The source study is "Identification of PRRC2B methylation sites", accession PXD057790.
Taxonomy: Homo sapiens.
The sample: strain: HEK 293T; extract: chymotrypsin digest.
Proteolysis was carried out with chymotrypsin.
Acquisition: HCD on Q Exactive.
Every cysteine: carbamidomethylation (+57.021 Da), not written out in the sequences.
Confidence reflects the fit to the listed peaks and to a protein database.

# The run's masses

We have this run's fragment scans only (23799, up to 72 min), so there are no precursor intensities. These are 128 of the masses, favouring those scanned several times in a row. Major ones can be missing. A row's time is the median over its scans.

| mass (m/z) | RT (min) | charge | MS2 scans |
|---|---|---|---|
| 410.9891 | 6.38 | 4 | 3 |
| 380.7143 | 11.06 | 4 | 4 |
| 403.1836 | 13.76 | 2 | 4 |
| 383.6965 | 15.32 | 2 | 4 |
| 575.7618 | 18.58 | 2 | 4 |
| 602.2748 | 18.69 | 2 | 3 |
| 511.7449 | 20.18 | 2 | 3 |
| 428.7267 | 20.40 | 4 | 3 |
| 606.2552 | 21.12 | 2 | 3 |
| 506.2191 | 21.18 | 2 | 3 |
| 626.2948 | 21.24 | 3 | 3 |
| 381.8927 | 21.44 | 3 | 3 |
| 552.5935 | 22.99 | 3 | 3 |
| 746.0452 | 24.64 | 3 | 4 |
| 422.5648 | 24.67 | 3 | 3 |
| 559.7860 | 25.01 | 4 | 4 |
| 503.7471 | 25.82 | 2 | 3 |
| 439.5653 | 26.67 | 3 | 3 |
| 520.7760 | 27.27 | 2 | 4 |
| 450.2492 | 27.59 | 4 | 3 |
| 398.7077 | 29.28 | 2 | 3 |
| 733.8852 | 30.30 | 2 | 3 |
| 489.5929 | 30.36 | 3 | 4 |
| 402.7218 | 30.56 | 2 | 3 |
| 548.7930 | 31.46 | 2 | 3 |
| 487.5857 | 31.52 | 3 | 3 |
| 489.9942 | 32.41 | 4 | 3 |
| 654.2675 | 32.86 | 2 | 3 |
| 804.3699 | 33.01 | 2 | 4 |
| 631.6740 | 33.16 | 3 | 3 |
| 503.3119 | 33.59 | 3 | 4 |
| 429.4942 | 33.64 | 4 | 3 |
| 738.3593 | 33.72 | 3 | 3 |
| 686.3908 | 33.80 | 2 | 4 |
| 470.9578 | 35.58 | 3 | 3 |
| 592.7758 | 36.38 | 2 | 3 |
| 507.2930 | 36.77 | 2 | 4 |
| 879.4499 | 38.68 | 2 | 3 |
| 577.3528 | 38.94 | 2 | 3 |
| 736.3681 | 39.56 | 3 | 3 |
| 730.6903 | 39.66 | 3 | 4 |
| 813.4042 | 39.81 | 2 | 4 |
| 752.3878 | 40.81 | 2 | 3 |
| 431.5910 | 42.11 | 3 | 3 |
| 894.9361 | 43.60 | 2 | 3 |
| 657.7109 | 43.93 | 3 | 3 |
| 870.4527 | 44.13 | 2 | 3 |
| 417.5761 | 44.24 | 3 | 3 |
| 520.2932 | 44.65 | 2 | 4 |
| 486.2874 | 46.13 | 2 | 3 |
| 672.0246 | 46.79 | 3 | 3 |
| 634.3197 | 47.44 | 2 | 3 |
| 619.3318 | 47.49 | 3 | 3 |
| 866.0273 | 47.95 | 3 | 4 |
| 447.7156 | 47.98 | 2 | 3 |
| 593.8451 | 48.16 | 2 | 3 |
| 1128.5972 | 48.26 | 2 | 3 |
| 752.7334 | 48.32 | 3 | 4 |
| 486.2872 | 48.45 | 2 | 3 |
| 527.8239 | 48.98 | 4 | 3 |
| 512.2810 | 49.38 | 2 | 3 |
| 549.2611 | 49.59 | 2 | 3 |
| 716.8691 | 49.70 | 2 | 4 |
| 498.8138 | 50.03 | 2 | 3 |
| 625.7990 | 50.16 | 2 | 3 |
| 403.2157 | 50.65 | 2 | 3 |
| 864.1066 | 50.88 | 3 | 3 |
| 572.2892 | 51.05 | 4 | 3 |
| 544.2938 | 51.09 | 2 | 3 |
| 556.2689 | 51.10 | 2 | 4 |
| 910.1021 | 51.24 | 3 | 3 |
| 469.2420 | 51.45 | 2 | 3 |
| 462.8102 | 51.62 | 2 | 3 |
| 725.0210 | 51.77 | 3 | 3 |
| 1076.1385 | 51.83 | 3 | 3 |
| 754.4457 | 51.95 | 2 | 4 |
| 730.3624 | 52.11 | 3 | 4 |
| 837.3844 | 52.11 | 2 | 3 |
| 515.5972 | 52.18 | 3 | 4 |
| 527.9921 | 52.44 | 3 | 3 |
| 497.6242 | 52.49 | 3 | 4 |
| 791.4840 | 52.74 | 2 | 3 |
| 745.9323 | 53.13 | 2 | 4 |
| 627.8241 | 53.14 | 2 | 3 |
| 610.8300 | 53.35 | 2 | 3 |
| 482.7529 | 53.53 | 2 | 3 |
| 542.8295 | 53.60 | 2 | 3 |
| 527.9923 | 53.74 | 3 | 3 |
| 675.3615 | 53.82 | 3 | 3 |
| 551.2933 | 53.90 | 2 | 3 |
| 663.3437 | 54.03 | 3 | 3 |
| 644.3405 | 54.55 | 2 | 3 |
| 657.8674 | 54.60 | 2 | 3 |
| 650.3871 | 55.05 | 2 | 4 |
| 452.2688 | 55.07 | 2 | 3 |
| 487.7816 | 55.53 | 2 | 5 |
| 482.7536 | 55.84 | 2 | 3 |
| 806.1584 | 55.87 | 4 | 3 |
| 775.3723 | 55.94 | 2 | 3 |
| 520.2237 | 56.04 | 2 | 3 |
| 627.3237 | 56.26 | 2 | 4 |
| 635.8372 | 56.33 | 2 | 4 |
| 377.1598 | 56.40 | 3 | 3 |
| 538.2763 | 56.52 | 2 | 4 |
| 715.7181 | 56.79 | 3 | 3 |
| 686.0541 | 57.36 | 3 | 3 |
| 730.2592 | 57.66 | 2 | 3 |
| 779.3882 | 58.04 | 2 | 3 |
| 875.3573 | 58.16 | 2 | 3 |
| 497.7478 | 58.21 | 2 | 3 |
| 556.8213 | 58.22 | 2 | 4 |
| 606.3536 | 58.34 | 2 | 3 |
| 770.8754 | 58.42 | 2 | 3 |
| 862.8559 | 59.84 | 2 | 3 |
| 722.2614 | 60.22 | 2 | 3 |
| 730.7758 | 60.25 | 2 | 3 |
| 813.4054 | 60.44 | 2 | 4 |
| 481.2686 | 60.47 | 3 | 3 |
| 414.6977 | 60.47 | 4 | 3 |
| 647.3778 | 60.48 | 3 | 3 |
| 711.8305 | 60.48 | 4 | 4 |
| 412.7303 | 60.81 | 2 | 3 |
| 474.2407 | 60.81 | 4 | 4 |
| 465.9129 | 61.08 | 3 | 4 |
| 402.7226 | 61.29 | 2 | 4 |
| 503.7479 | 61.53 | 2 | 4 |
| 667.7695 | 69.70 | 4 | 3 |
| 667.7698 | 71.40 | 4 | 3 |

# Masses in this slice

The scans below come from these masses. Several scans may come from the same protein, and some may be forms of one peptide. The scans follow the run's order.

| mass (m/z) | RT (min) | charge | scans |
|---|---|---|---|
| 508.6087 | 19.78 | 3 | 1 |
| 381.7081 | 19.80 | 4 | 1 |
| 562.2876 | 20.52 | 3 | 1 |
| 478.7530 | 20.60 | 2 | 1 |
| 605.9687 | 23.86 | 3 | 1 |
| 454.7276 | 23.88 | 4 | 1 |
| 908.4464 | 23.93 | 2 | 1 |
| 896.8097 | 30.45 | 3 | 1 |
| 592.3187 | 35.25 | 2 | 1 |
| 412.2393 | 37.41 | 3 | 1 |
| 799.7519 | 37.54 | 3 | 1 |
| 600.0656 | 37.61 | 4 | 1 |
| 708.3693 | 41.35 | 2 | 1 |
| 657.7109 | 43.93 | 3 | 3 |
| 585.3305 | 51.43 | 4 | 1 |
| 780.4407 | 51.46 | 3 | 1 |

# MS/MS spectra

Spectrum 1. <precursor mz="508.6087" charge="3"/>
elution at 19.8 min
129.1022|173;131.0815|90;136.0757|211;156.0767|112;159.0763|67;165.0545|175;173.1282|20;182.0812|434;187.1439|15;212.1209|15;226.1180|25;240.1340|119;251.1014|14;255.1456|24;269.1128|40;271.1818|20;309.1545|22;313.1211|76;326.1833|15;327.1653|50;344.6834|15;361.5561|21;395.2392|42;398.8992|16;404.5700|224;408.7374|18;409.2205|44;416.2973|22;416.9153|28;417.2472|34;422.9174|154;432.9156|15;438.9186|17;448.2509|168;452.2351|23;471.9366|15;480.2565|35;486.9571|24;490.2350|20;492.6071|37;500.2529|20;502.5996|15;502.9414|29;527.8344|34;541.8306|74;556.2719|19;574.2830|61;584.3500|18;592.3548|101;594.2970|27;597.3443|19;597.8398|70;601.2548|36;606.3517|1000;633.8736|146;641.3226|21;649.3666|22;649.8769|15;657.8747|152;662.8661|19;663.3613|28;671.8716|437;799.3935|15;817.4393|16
Peptide: RGKAGVKRSAAEMY
P(correct): 90%
Peaks accounted for:
- y1, 182.0812
- y2, 313.1211
- b11++, 541.8306
- b12++, 606.3517
- b13++, 671.8716
- b12-H2O++, 597.3443
- b12-NH3++, 597.8398
- b13-H2O++, 662.8661
- b13-NH3++, 663.3613
- precursor-H2O+++, 502.5996
- SA-CO internal, 131.0815
- SA internal, 159.0763
- Imm-Y, 136.0757

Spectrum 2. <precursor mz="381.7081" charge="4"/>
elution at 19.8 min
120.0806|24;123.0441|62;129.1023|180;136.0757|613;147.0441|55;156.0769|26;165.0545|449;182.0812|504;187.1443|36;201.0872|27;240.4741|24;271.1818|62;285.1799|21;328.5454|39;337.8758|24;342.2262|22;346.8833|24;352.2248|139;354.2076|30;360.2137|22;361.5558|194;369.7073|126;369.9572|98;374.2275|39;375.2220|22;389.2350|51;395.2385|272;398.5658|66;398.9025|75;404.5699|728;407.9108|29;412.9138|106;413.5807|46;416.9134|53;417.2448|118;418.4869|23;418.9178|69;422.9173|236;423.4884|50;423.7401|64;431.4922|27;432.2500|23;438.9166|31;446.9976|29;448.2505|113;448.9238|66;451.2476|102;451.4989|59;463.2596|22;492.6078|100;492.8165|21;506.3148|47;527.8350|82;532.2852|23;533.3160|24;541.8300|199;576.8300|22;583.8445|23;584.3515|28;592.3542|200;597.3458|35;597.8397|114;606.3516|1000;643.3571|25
The same neutral mass as scan 1, at another charge and at about the same time. Shared peaks include that scan's b11++, b12++ and y1.
Peptide: RGKAGVKRSAAEMY
P(correct): 85%
Peaks accounted for:
- y1, 182.0812
- b3, 342.2262
- b6++, 285.1799
- b10++, 506.3148
- b10+++, 337.8758
- b11++, 541.8300
- b11+++, 361.5558
- b12++, 606.3516
- b12+++, 404.5699
- b13+++, 448.2505
- b11-NH3++, 533.3160
- b12-H2O++, 597.3458
- b12-NH3++, 597.8397
- AE internal, 201.0872
- Imm-Y, 136.0757

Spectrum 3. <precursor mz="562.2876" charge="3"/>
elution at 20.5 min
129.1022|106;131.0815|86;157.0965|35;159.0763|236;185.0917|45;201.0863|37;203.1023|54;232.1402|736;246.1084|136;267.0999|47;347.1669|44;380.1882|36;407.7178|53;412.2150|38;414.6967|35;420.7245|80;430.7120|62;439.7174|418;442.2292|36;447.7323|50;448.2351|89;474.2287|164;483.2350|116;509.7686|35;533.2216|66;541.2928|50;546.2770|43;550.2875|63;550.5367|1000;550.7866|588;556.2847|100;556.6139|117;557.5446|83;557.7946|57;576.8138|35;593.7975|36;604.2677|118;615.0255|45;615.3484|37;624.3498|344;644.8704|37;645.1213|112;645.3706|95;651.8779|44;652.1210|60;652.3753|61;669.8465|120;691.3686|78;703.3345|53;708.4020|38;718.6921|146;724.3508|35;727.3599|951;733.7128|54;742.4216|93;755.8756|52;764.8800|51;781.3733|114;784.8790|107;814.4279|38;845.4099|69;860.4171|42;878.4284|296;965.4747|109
Peptide: VNERNARAAVAGEDGR
P(correct): 99%
Peaks accounted for:
- y2, 232.1402
- y3, 347.1669
- y6, 604.2677
- y7, 703.3345
- y9, 845.4099
- y12++, 593.7975
- y13+++, 448.2351
- b7++, 420.7245
- b10++, 541.2928
- b11++, 576.8138
- b13++, 669.8465
- b14++, 727.3599
- b15++, 755.8756
- y9-NH3++, 414.6967
- y15-NH3++, 784.8790
- b7-NH3++, 412.2150
- b8-NH3++, 447.7323
- precursor-H2O+++, 556.2847
- precursor-NH3+++, 556.6139

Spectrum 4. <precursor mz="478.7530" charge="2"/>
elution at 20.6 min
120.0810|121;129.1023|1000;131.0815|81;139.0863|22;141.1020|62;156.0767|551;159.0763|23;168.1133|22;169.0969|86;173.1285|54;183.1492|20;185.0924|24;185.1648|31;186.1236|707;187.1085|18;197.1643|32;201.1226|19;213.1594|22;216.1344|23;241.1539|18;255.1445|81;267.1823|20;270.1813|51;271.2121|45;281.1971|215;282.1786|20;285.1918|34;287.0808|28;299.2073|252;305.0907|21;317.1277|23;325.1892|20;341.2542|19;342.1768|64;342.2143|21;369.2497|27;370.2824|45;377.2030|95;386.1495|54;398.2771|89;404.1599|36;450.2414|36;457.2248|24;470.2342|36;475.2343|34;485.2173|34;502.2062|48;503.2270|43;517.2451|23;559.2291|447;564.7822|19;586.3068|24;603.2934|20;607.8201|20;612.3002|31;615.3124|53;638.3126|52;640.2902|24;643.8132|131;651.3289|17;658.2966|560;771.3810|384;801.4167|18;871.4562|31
Peptide: GKIVGCSVH
P(correct): 99%
Peaks accounted for:
- y1, 156.0767
- y2, 255.1445
- y3, 342.1768
- y4, 502.2062
- y5, 559.2291
- y6, 658.2966
- y7, 771.3810
- y8++, 450.2414
- b2, 186.1236
- b3, 299.2073
- b4, 398.2771
- y6-H2O, 640.2902
- b2-H2O, 168.1133
- b2-NH3, 169.0969
- b3-H2O, 281.1971
- b3-NH3, 282.1786
- a3, 271.2121
- a4, 370.2824
- precursor-NH3++, 470.2342
- IV-CO internal, 185.1648
- SV internal, 187.1085
- IV internal, 213.1594
- IVG internal, 270.1813
- GCS-H2O internal, 287.0808
- GCS internal, 305.0907
- VGC internal, 317.1277
- KIV internal, 341.2542
- VGCS internal, 404.1599

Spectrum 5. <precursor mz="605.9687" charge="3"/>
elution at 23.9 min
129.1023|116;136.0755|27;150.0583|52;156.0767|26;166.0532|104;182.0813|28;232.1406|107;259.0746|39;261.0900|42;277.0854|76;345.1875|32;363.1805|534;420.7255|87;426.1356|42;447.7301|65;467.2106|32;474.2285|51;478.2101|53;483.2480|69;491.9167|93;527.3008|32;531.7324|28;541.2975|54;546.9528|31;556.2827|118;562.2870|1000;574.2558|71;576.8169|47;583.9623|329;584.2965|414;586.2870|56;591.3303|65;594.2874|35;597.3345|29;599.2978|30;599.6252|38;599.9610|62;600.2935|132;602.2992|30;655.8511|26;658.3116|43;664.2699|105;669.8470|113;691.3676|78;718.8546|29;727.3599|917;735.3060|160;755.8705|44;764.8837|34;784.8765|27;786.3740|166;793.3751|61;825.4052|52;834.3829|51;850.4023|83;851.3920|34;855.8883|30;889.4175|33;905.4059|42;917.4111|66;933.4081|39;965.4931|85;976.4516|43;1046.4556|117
Compared with scan 3, this peptide measures about 131.04 Da heavier. Shared peaks include scan 3's b7++, b10++, b11++, b13++, b14++ and b15++. Shifted by that mass: scan 3's y2 to 363.1805 (y3 here), y3 to 478.2101 (y4 here), y6 to 735.3060 (y7 here), y7 to 834.3829 (y8 here), y9 to 976.4516 (y10 here).
Peptide: VNERNARAAVAGEDGRM
P(correct): 99%
Peaks accounted for:
- y1, 150.0583
- y3, 363.1805
- y4, 478.2101
- y6, 664.2699
- y7, 735.3060
- y8, 834.3829
- y9, 905.4059
- y10, 976.4516
- y12++, 602.2992
- y14+++, 491.9167
- b7++, 420.7255
- b10++, 541.2975
- b11++, 576.8169
- b13++, 669.8470
- b14++, 727.3599
- b15++, 755.8705
- y15-NH3++, 793.3751
- y16-NH3++, 850.4023
- b8-NH3++, 447.7301
- b9-NH3, 965.4931
- b9-NH3++, 483.2480
- b14-NH3++, 718.8546
- b16-NH3++, 825.4052
- precursor-H2O+++, 599.9610
- precursor-NH3+++, 600.2935

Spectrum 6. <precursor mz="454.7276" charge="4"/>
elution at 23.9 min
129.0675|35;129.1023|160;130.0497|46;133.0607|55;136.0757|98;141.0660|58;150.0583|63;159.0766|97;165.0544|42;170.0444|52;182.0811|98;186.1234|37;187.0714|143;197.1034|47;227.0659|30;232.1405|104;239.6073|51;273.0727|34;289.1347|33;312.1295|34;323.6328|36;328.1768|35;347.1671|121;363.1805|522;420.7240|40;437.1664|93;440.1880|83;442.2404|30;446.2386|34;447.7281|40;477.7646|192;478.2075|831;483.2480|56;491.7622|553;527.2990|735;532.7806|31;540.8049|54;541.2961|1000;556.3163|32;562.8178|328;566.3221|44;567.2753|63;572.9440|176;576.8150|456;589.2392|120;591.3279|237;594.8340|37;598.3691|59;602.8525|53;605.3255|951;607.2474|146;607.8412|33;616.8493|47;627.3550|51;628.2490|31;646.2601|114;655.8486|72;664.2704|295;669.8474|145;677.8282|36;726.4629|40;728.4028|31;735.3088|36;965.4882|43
The same neutral mass as scan 5, in a different charge state and at about the same time. Shared peaks include scan 5's b10++, b11++, b13++, y1, y3, y4, y6 and y7.
Peptide: VNERNARAAVAGEDGRM
P(correct): 99%
Peaks accounted for:
- y1, 150.0583
- y3, 363.1805
- y4, 478.2075
- y4++, 239.6073
- y5, 607.2474
- y6, 664.2704
- y7, 735.3088
- y16+++, 572.9440
- b7++, 420.7240
- b9++, 491.7622
- b9+++, 328.1768
- b10++, 541.2961
- b11++, 576.8150
- b12++, 605.3255
- b13++, 669.8474
- y2-NH3, 289.1347
- y5-H2O, 589.2392
- y6-H2O, 646.2601
- y6-H2O++, 323.6328
- b8-NH3++, 447.7281
- b9-NH3, 965.4882
- b9-NH3++, 483.2480
- b10-NH3++, 532.7806
- a2, 186.1234
- GE-CO internal, 159.0766
- GE internal, 187.0714

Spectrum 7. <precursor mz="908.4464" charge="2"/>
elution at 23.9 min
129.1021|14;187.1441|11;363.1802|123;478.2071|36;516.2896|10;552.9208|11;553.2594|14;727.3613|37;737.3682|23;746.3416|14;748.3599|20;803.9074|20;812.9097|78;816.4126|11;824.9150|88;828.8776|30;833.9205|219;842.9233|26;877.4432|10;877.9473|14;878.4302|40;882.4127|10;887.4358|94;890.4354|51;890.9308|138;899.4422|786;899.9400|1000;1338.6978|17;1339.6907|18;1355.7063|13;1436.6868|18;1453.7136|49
Same neutral mass as scan 5, in a different charge state and at about the same time. The peaks in common include that scan's b14++, y3 and y4.
Peptide: VNERNARAAVAGEDGRM
P(correct): 90%
Peaks accounted for:
- y3, 363.1802
- y4, 478.2071
- y14++, 737.3682
- b14, 1453.7136
- b14++, 727.3613
- b16++, 833.9205
- b14-NH3, 1436.6868
- b16-H2O++, 824.9150
- precursor-H2O++, 899.4422
- precursor-NH3++, 899.9400

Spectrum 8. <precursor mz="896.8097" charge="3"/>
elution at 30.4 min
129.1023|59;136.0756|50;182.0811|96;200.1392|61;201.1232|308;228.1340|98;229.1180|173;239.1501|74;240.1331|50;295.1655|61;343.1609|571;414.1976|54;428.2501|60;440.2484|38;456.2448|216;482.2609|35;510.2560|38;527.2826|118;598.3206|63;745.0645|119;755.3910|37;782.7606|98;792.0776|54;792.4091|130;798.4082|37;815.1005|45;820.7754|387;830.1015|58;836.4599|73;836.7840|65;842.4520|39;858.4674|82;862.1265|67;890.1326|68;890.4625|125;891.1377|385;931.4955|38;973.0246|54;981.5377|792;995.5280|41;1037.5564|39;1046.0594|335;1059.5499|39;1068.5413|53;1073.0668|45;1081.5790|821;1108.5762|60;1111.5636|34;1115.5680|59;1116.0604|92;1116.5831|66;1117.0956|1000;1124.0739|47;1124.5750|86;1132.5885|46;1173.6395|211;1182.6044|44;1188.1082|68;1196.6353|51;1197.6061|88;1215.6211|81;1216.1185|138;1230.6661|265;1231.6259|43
Peptide: DINLAAEPKVNRGKAGVKRSAAEMY
P(correct): 90%
Peaks accounted for:
- y1, 182.0811
- y10, 1111.5636
- y11, 1182.6044
- y18++, 981.5377
- y19++, 1046.0594
- y20++, 1081.5790
- y21++, 1117.0956
- y22++, 1173.6395
- y22+++, 782.7606
- y23++, 1230.6661
- y23+++, 820.7754
- y24+++, 858.4674
- b2, 229.1180
- b3, 343.1609
- b4, 456.2448
- b5, 527.2826
- b6, 598.3206
- y18-NH3++, 973.0246
- y19-NH3++, 1037.5564
- y20-NH3++, 1073.0668
- y21-NH3++, 1108.5762
- b5-NH3, 510.2560
- a2, 201.1232
- a4, 428.2501
- precursor-NH3+++, 891.1377
- KA internal, 200.1392
- IN internal, 228.1340
- Imm-Y, 136.0756

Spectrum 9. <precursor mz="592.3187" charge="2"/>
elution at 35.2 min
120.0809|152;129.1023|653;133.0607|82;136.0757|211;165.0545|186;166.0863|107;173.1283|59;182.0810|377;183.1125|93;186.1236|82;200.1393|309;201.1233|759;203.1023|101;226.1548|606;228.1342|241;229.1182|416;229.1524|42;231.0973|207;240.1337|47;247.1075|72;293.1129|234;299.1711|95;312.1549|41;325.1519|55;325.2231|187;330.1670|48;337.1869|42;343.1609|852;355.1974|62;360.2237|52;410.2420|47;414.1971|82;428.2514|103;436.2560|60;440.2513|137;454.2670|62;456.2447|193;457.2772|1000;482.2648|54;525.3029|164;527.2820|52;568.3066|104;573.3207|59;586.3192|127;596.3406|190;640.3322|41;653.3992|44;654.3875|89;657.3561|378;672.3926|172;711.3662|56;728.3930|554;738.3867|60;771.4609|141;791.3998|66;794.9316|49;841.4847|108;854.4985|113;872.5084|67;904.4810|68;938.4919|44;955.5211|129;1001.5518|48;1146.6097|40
Relative to scan 8, this peptide measures about 1504.78 Da lighter. The peaks in common include that scan's b2, b3, b4 and b5.
Peptide: DINLAAEPKVN
P(correct): 99%
Peaks accounted for:
- y1, 133.0607
- y3, 360.2237
- y4, 457.2772
- y5, 586.3192
- y6, 657.3561
- y7, 728.3930
- y8, 841.4847
- y9, 955.5211
- b2, 229.1182
- b3, 343.1609
- b4, 456.2447
- b5, 527.2820
- y4-NH3, 440.2513
- y5-H2O, 568.3066
- y6-NH3, 640.3322
- y7-NH3, 711.3662
- y9-NH3, 938.4919
- b3-H2O, 325.1519
- a2, 201.1233
- a4, 428.2514
- IN-CO internal, 200.1393
- PK internal, 226.1548
- IN internal, 228.1342
- NLA internal, 299.1711
- PKV internal, 325.2231
- EPK-H2O internal, 337.1869
- EPK internal, 355.1974
- EPKV internal, 454.2670

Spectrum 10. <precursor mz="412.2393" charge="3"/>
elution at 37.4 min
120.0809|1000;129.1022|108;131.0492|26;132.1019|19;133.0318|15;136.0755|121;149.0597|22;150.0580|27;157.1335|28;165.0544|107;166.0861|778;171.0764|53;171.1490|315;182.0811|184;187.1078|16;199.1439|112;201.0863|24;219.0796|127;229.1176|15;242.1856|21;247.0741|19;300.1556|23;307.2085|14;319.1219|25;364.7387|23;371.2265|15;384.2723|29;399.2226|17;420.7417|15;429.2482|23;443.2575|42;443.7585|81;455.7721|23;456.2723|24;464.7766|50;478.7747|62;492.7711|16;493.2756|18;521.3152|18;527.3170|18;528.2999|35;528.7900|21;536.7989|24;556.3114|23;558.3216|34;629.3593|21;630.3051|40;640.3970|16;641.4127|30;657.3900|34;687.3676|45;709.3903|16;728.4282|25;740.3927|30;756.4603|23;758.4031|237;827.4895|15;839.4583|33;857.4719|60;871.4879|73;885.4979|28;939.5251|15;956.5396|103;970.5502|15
Peptide: VVKKSDVEAIF
P(correct): 99%
Peaks accounted for:
- y1, 166.0861
- b2, 199.1439
- b6, 657.3900
- b7, 756.4603
- b8, 885.4979
- b8++, 443.2575
- b9, 956.5396
- b9++, 478.7747
- a2, 171.1490
- EA internal, 201.0863
- VE internal, 229.1176
- VEA internal, 300.1556
- Imm-F, 120.0809

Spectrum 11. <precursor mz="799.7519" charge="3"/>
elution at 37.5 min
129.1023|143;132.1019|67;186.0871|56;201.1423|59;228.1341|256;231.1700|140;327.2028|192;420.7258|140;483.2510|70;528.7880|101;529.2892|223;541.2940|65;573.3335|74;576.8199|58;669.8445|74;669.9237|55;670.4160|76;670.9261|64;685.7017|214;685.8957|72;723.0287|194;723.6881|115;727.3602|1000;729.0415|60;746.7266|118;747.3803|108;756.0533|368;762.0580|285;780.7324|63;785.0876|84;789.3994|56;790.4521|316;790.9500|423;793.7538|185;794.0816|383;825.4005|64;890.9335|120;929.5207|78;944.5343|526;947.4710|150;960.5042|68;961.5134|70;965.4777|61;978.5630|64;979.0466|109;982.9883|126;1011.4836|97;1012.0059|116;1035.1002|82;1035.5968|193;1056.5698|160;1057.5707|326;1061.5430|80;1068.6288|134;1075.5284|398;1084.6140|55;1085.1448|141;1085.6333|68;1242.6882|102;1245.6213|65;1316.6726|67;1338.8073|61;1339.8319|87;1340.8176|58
Compared with scan 5, the neutral mass is about 581.35 Da heavier. Shared peaks include that scan's b7++, b10++, b11++, b13++ and b14++. Moved by the same mass, divided by the ion's charge: scan 5's y3 to 944.5343 (y9 here), y6 to 1245.6213 (y12 here), y7 to 1316.6726 (y13 here), y14+++ to 685.7017 (y20+++ here).
Peptide: VNERNARAAVAGEDGRMIAGQVL
P(correct): 90%
Peaks accounted for:
- y1, 132.1019
- y2, 231.1700
- y9, 944.5343
- y12, 1245.6213
- y13, 1316.6726
- y20+++, 685.7017
- b7++, 420.7258
- b10++, 541.2940
- b11++, 576.8199
- b13++, 669.8445
- b14++, 727.3602
- b9-NH3, 965.4777
- b9-NH3++, 483.2510
- b16-NH3++, 825.4005
- b17-NH3++, 890.9335
- b18-NH3++, 947.4710
- b19-NH3++, 982.9883
- b21-NH3++, 1075.5284
- precursor-H2O+++, 793.7538
- precursor-NH3+++, 794.0816
- VAG internal, 228.1341

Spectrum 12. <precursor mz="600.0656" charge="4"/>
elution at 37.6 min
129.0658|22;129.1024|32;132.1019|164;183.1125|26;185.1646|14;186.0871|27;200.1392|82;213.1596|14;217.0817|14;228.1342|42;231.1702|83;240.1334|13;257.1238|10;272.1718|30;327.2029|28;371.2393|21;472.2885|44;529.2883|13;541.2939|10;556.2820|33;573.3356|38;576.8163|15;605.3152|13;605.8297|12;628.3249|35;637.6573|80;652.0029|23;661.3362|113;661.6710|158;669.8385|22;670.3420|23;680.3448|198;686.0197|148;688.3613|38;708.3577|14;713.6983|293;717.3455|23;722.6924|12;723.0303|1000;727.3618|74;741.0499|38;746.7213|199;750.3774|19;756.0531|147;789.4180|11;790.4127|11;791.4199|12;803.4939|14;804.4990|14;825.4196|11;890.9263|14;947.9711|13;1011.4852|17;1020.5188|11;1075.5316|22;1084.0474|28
The same neutral mass as scan 11, in a different charge state and at about the same time. Recurring here: that scan's b10++, b11++, b13++, b14++, y1 and y2.
Peptide: VNERNARAAVAGEDGRMIAGQVL
P(correct): 99%
Peaks accounted for:
- y1, 132.1019
- y2, 231.1702
- b10++, 541.2939
- b11++, 576.8163
- b13++, 669.8385
- b14++, 727.3618
- b16+++, 556.2820
- b18+++, 637.6573
- b19+++, 661.3362
- b20+++, 680.3448
- b21++, 1084.0474
- b21+++, 723.0303
- b22+++, 756.0531
- y2-H2O, 213.1596
- b16-NH3++, 825.4196
- b17-NH3++, 890.9263
- b20-NH3++, 1011.4852
- b21-NH3++, 1075.5316
- AG internal, 129.0658
- NA internal, 186.0871
- QV-CO internal, 200.1392
- QV internal, 228.1342
- AGQ internal, 257.1238
- b19+++ iso1, 661.6710
- b13++ iso1, 670.3420

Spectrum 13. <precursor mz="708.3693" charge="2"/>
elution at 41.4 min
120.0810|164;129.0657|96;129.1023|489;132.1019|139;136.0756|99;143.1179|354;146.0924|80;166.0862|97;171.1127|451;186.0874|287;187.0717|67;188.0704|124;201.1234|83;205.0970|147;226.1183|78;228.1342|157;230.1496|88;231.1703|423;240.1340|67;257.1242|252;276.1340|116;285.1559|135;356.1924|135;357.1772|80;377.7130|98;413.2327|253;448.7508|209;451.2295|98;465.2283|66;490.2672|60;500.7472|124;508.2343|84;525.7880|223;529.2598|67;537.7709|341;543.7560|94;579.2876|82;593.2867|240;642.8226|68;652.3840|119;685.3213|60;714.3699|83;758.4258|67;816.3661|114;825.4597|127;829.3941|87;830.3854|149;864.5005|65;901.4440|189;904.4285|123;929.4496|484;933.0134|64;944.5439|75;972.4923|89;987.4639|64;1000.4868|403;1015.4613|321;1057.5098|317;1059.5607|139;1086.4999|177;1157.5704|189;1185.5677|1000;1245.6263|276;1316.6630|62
Compared with scan 12, this peptide measures about 981.51 Da lighter. Recurring here: scan 12's y1 and y2. Shifted by that mass, divided by the ion's charge: that scan's b21++ to 593.2867 (b12++ here).
Peptide: VAGEDGRMIAGQVL
P(correct): 99%
Peaks accounted for:
- y1, 132.1019
- y2, 231.1703
- y10, 1059.5607
- y12, 1245.6263
- y13, 1316.6630
- b2, 171.1127
- b3, 228.1342
- b4, 357.1772
- b7, 685.3213
- b8, 816.3661
- b9, 929.4496
- b9++, 465.2283
- b10, 1000.4868
- b10++, 500.7472
- b11, 1057.5098
- b11++, 529.2598
- b12, 1185.5677
- b12++, 593.2867
- b13++, 642.8226
- a2, 143.1179
- a10, 972.4923
- a12, 1157.5704
- AG internal, 129.0657
- GQ internal, 186.0874
- GE internal, 187.0717
- AGQ internal, 257.1242
- GQV internal, 285.1559
- AGQV internal, 356.1924

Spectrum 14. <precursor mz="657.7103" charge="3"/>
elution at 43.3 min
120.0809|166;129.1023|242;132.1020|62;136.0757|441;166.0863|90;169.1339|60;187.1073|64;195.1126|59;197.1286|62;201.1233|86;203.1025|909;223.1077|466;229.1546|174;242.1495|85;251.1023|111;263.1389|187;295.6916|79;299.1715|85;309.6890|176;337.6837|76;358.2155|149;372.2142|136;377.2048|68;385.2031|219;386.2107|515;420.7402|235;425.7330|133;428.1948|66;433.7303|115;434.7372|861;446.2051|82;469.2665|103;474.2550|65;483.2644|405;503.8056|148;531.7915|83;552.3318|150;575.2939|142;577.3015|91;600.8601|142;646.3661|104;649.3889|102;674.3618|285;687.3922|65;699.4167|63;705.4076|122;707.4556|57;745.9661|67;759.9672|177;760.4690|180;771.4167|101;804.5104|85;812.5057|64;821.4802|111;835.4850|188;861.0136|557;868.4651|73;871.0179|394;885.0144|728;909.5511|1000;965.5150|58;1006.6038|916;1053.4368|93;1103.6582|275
Peptide: SYPARVPPPPPIARAVVPS
P(correct): 99%
Peaks accounted for:
- y2, 203.1025
- y7, 699.4167
- y8, 812.5057
- y9, 909.5511
- y10, 1006.6038
- y10++, 503.8056
- y11, 1103.6582
- y11++, 552.3318
- y12++, 600.8601
- y13++, 649.3889
- y17++, 861.0136
- b2, 251.1023
- b5, 575.2939
- b6, 674.3618
- b6++, 337.6837
- b7, 771.4167
- b7++, 386.2107
- b8, 868.4651
- b8++, 434.7372
- b9, 965.5150
- b9++, 483.2644
- b10++, 531.7915
- b16++, 835.4850
- b17++, 885.0144
- b7-H2O++, 377.2048
- b8-H2O++, 425.7330
- b9-H2O++, 474.2550
- a2, 223.1077
- a6, 646.3661
- VP-CO internal, 169.1339
- PP internal, 195.1126
- VP internal, 197.1286
- Imm-Y, 136.0757

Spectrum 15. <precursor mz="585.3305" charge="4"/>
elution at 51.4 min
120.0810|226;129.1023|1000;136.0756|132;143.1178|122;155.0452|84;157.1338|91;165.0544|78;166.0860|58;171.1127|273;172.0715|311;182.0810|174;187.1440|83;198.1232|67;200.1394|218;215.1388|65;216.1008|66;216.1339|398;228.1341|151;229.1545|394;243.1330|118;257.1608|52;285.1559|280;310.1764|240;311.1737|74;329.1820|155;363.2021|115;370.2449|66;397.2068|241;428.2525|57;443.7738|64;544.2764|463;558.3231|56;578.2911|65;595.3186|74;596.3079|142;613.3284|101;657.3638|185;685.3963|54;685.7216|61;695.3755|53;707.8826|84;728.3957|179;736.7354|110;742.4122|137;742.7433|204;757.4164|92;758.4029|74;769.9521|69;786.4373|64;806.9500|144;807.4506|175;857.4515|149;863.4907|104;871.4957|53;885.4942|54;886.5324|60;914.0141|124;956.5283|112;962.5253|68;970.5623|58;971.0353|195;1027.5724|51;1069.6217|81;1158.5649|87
Peptide: IGNLNTLVVKKSDVEAIFSKY
P(correct): 99%
Peaks accounted for:
- y1, 182.0810
- y2, 310.1764
- y3, 397.2068
- y4, 544.2764
- y5, 657.3638
- y5++, 329.1820
- y6, 728.3957
- y10, 1158.5649
- y12++, 707.8826
- y13++, 757.4164
- y14++, 806.9500
- y15++, 863.4907
- y16++, 914.0141
- y17++, 971.0353
- y18++, 1027.5724
- y18+++, 685.3963
- y20+++, 742.4122
- b2, 171.1127
- b3, 285.1559
- b6, 613.3284
- y17-NH3++, 962.5253
- b6-H2O, 595.3186
- b6-NH3, 596.3079
- a2, 143.1178
- a3, 257.1608
- GN internal, 172.0715
- TL-CO internal, 187.1440
- KS-H2O internal, 198.1232
- NL-CO internal, 200.1394
- TL internal, 215.1388
- KS internal, 216.1339
- NL internal, 228.1341
- FSK internal, 363.2021
- NTLV internal, 428.2525
- Imm-F, 120.0810
- Imm-Y, 136.0756
- y20+++ iso1, 742.7433
- y14++ iso1, 807.4506

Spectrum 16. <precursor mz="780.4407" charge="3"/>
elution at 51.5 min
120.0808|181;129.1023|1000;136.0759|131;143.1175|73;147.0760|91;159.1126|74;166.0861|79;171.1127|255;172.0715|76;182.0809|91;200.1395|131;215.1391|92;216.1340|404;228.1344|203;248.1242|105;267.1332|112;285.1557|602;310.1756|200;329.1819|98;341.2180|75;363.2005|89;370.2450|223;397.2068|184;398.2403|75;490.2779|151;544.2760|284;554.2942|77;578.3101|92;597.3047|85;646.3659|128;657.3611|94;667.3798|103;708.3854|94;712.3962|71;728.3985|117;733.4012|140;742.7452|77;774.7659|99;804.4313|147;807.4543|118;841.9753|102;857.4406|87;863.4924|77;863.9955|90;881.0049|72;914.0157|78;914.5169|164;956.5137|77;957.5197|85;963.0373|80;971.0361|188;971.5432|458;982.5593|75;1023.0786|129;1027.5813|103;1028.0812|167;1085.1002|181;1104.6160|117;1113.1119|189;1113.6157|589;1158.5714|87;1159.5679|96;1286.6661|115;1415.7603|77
Peptide: IGNLNTLVVKKSDVEAIFSKY selected as M+1
P(correct): 99%
Peaks accounted for:
- y1, 182.0809
- y2, 310.1756
- y3, 397.2068
- y4, 544.2760
- y5, 657.3611
- y5++, 329.1819
- y6, 728.3985
- y7, 857.4406
- y8, 956.5137
- y10, 1158.5714
- y11, 1286.6661
- y15++, 863.4924
- y16++, 914.0157
- y17++, 971.0361
- y18++, 1027.5813
- y20++, 1113.1119
- b2, 171.1127
- b3, 285.1557
- b4, 398.2403
- y2-NH3++, 147.0760
- b18-NH3++, 963.0373
- a2, 143.1175
- a4, 370.2450
- GN internal, 172.0715
- NL-CO internal, 200.1395
- TL internal, 215.1391
- KS internal, 216.1340
- NL internal, 228.1344
- FSK internal, 363.2005
- Imm-F, 120.0808
- Imm-Y, 136.0759
- y15++ iso1, 863.9955
- y16++ iso1, 914.5169
- y8 iso1, 957.5197
- y17++ iso1, 971.5432
- y18++ iso1, 1028.0812
- y20++ iso1, 1113.6157
- y10 iso1, 1159.5679

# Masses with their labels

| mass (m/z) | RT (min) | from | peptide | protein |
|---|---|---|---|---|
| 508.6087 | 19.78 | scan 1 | RGKAGVKRSAAEMY | HNRNPC |
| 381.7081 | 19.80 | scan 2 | RGKAGVKRSAAEMY | HNRNPC |
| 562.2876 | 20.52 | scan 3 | VNERNARAAVAGEDGR | HNRNPC |
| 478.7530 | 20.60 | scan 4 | GKIVGCSVH | HNRNPC (or a close relative) |
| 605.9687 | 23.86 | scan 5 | VNERNARAAVAGEDGRM | HNRNPC |
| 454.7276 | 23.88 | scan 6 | VNERNARAAVAGEDGRM | HNRNPC |
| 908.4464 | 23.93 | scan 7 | VNERNARAAVAGEDGRM | HNRNPC |
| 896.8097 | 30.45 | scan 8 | DINLAAEPKVNRGKAGVKRSAAEMY | HNRNPC |
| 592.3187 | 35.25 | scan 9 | DINLAAEPKVN | HNRNPC (or a close relative) |
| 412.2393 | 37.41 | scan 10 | VVKKSDVEAIF | HNRNPC (or a close relative) |
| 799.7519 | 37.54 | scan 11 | VNERNARAAVAGEDGRMIAGQVL | HNRNPC |
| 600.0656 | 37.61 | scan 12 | VNERNARAAVAGEDGRMIAGQVL | HNRNPC |
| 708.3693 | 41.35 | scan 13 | VAGEDGRMIAGQVL | HNRNPC |
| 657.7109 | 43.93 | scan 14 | SYPARVPPPPPIARAVVPS | HNRNPC |
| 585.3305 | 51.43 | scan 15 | IGNLNTLVVKKSDVEAIFSKY | HNRNPC (or a close relative) |
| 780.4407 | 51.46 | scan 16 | IGNLNTLVVKKSDVEAIFSKY selected as M+1 | HNRNPC (or a close relative) |

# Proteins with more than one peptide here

- Scans 1, 2, 3, 4, 5, 6, 7, 8, 9, 10, 11, 12, 13, 14, 15 and 16: 11 peptides of Heterogeneous nuclear ribonucleoproteins C1/C2 (HNRNPC, P07910). These scans cover residues 20-49, 58-105 and 138-156 of its 306 residues. 4 of the peptides could also come from a close relative.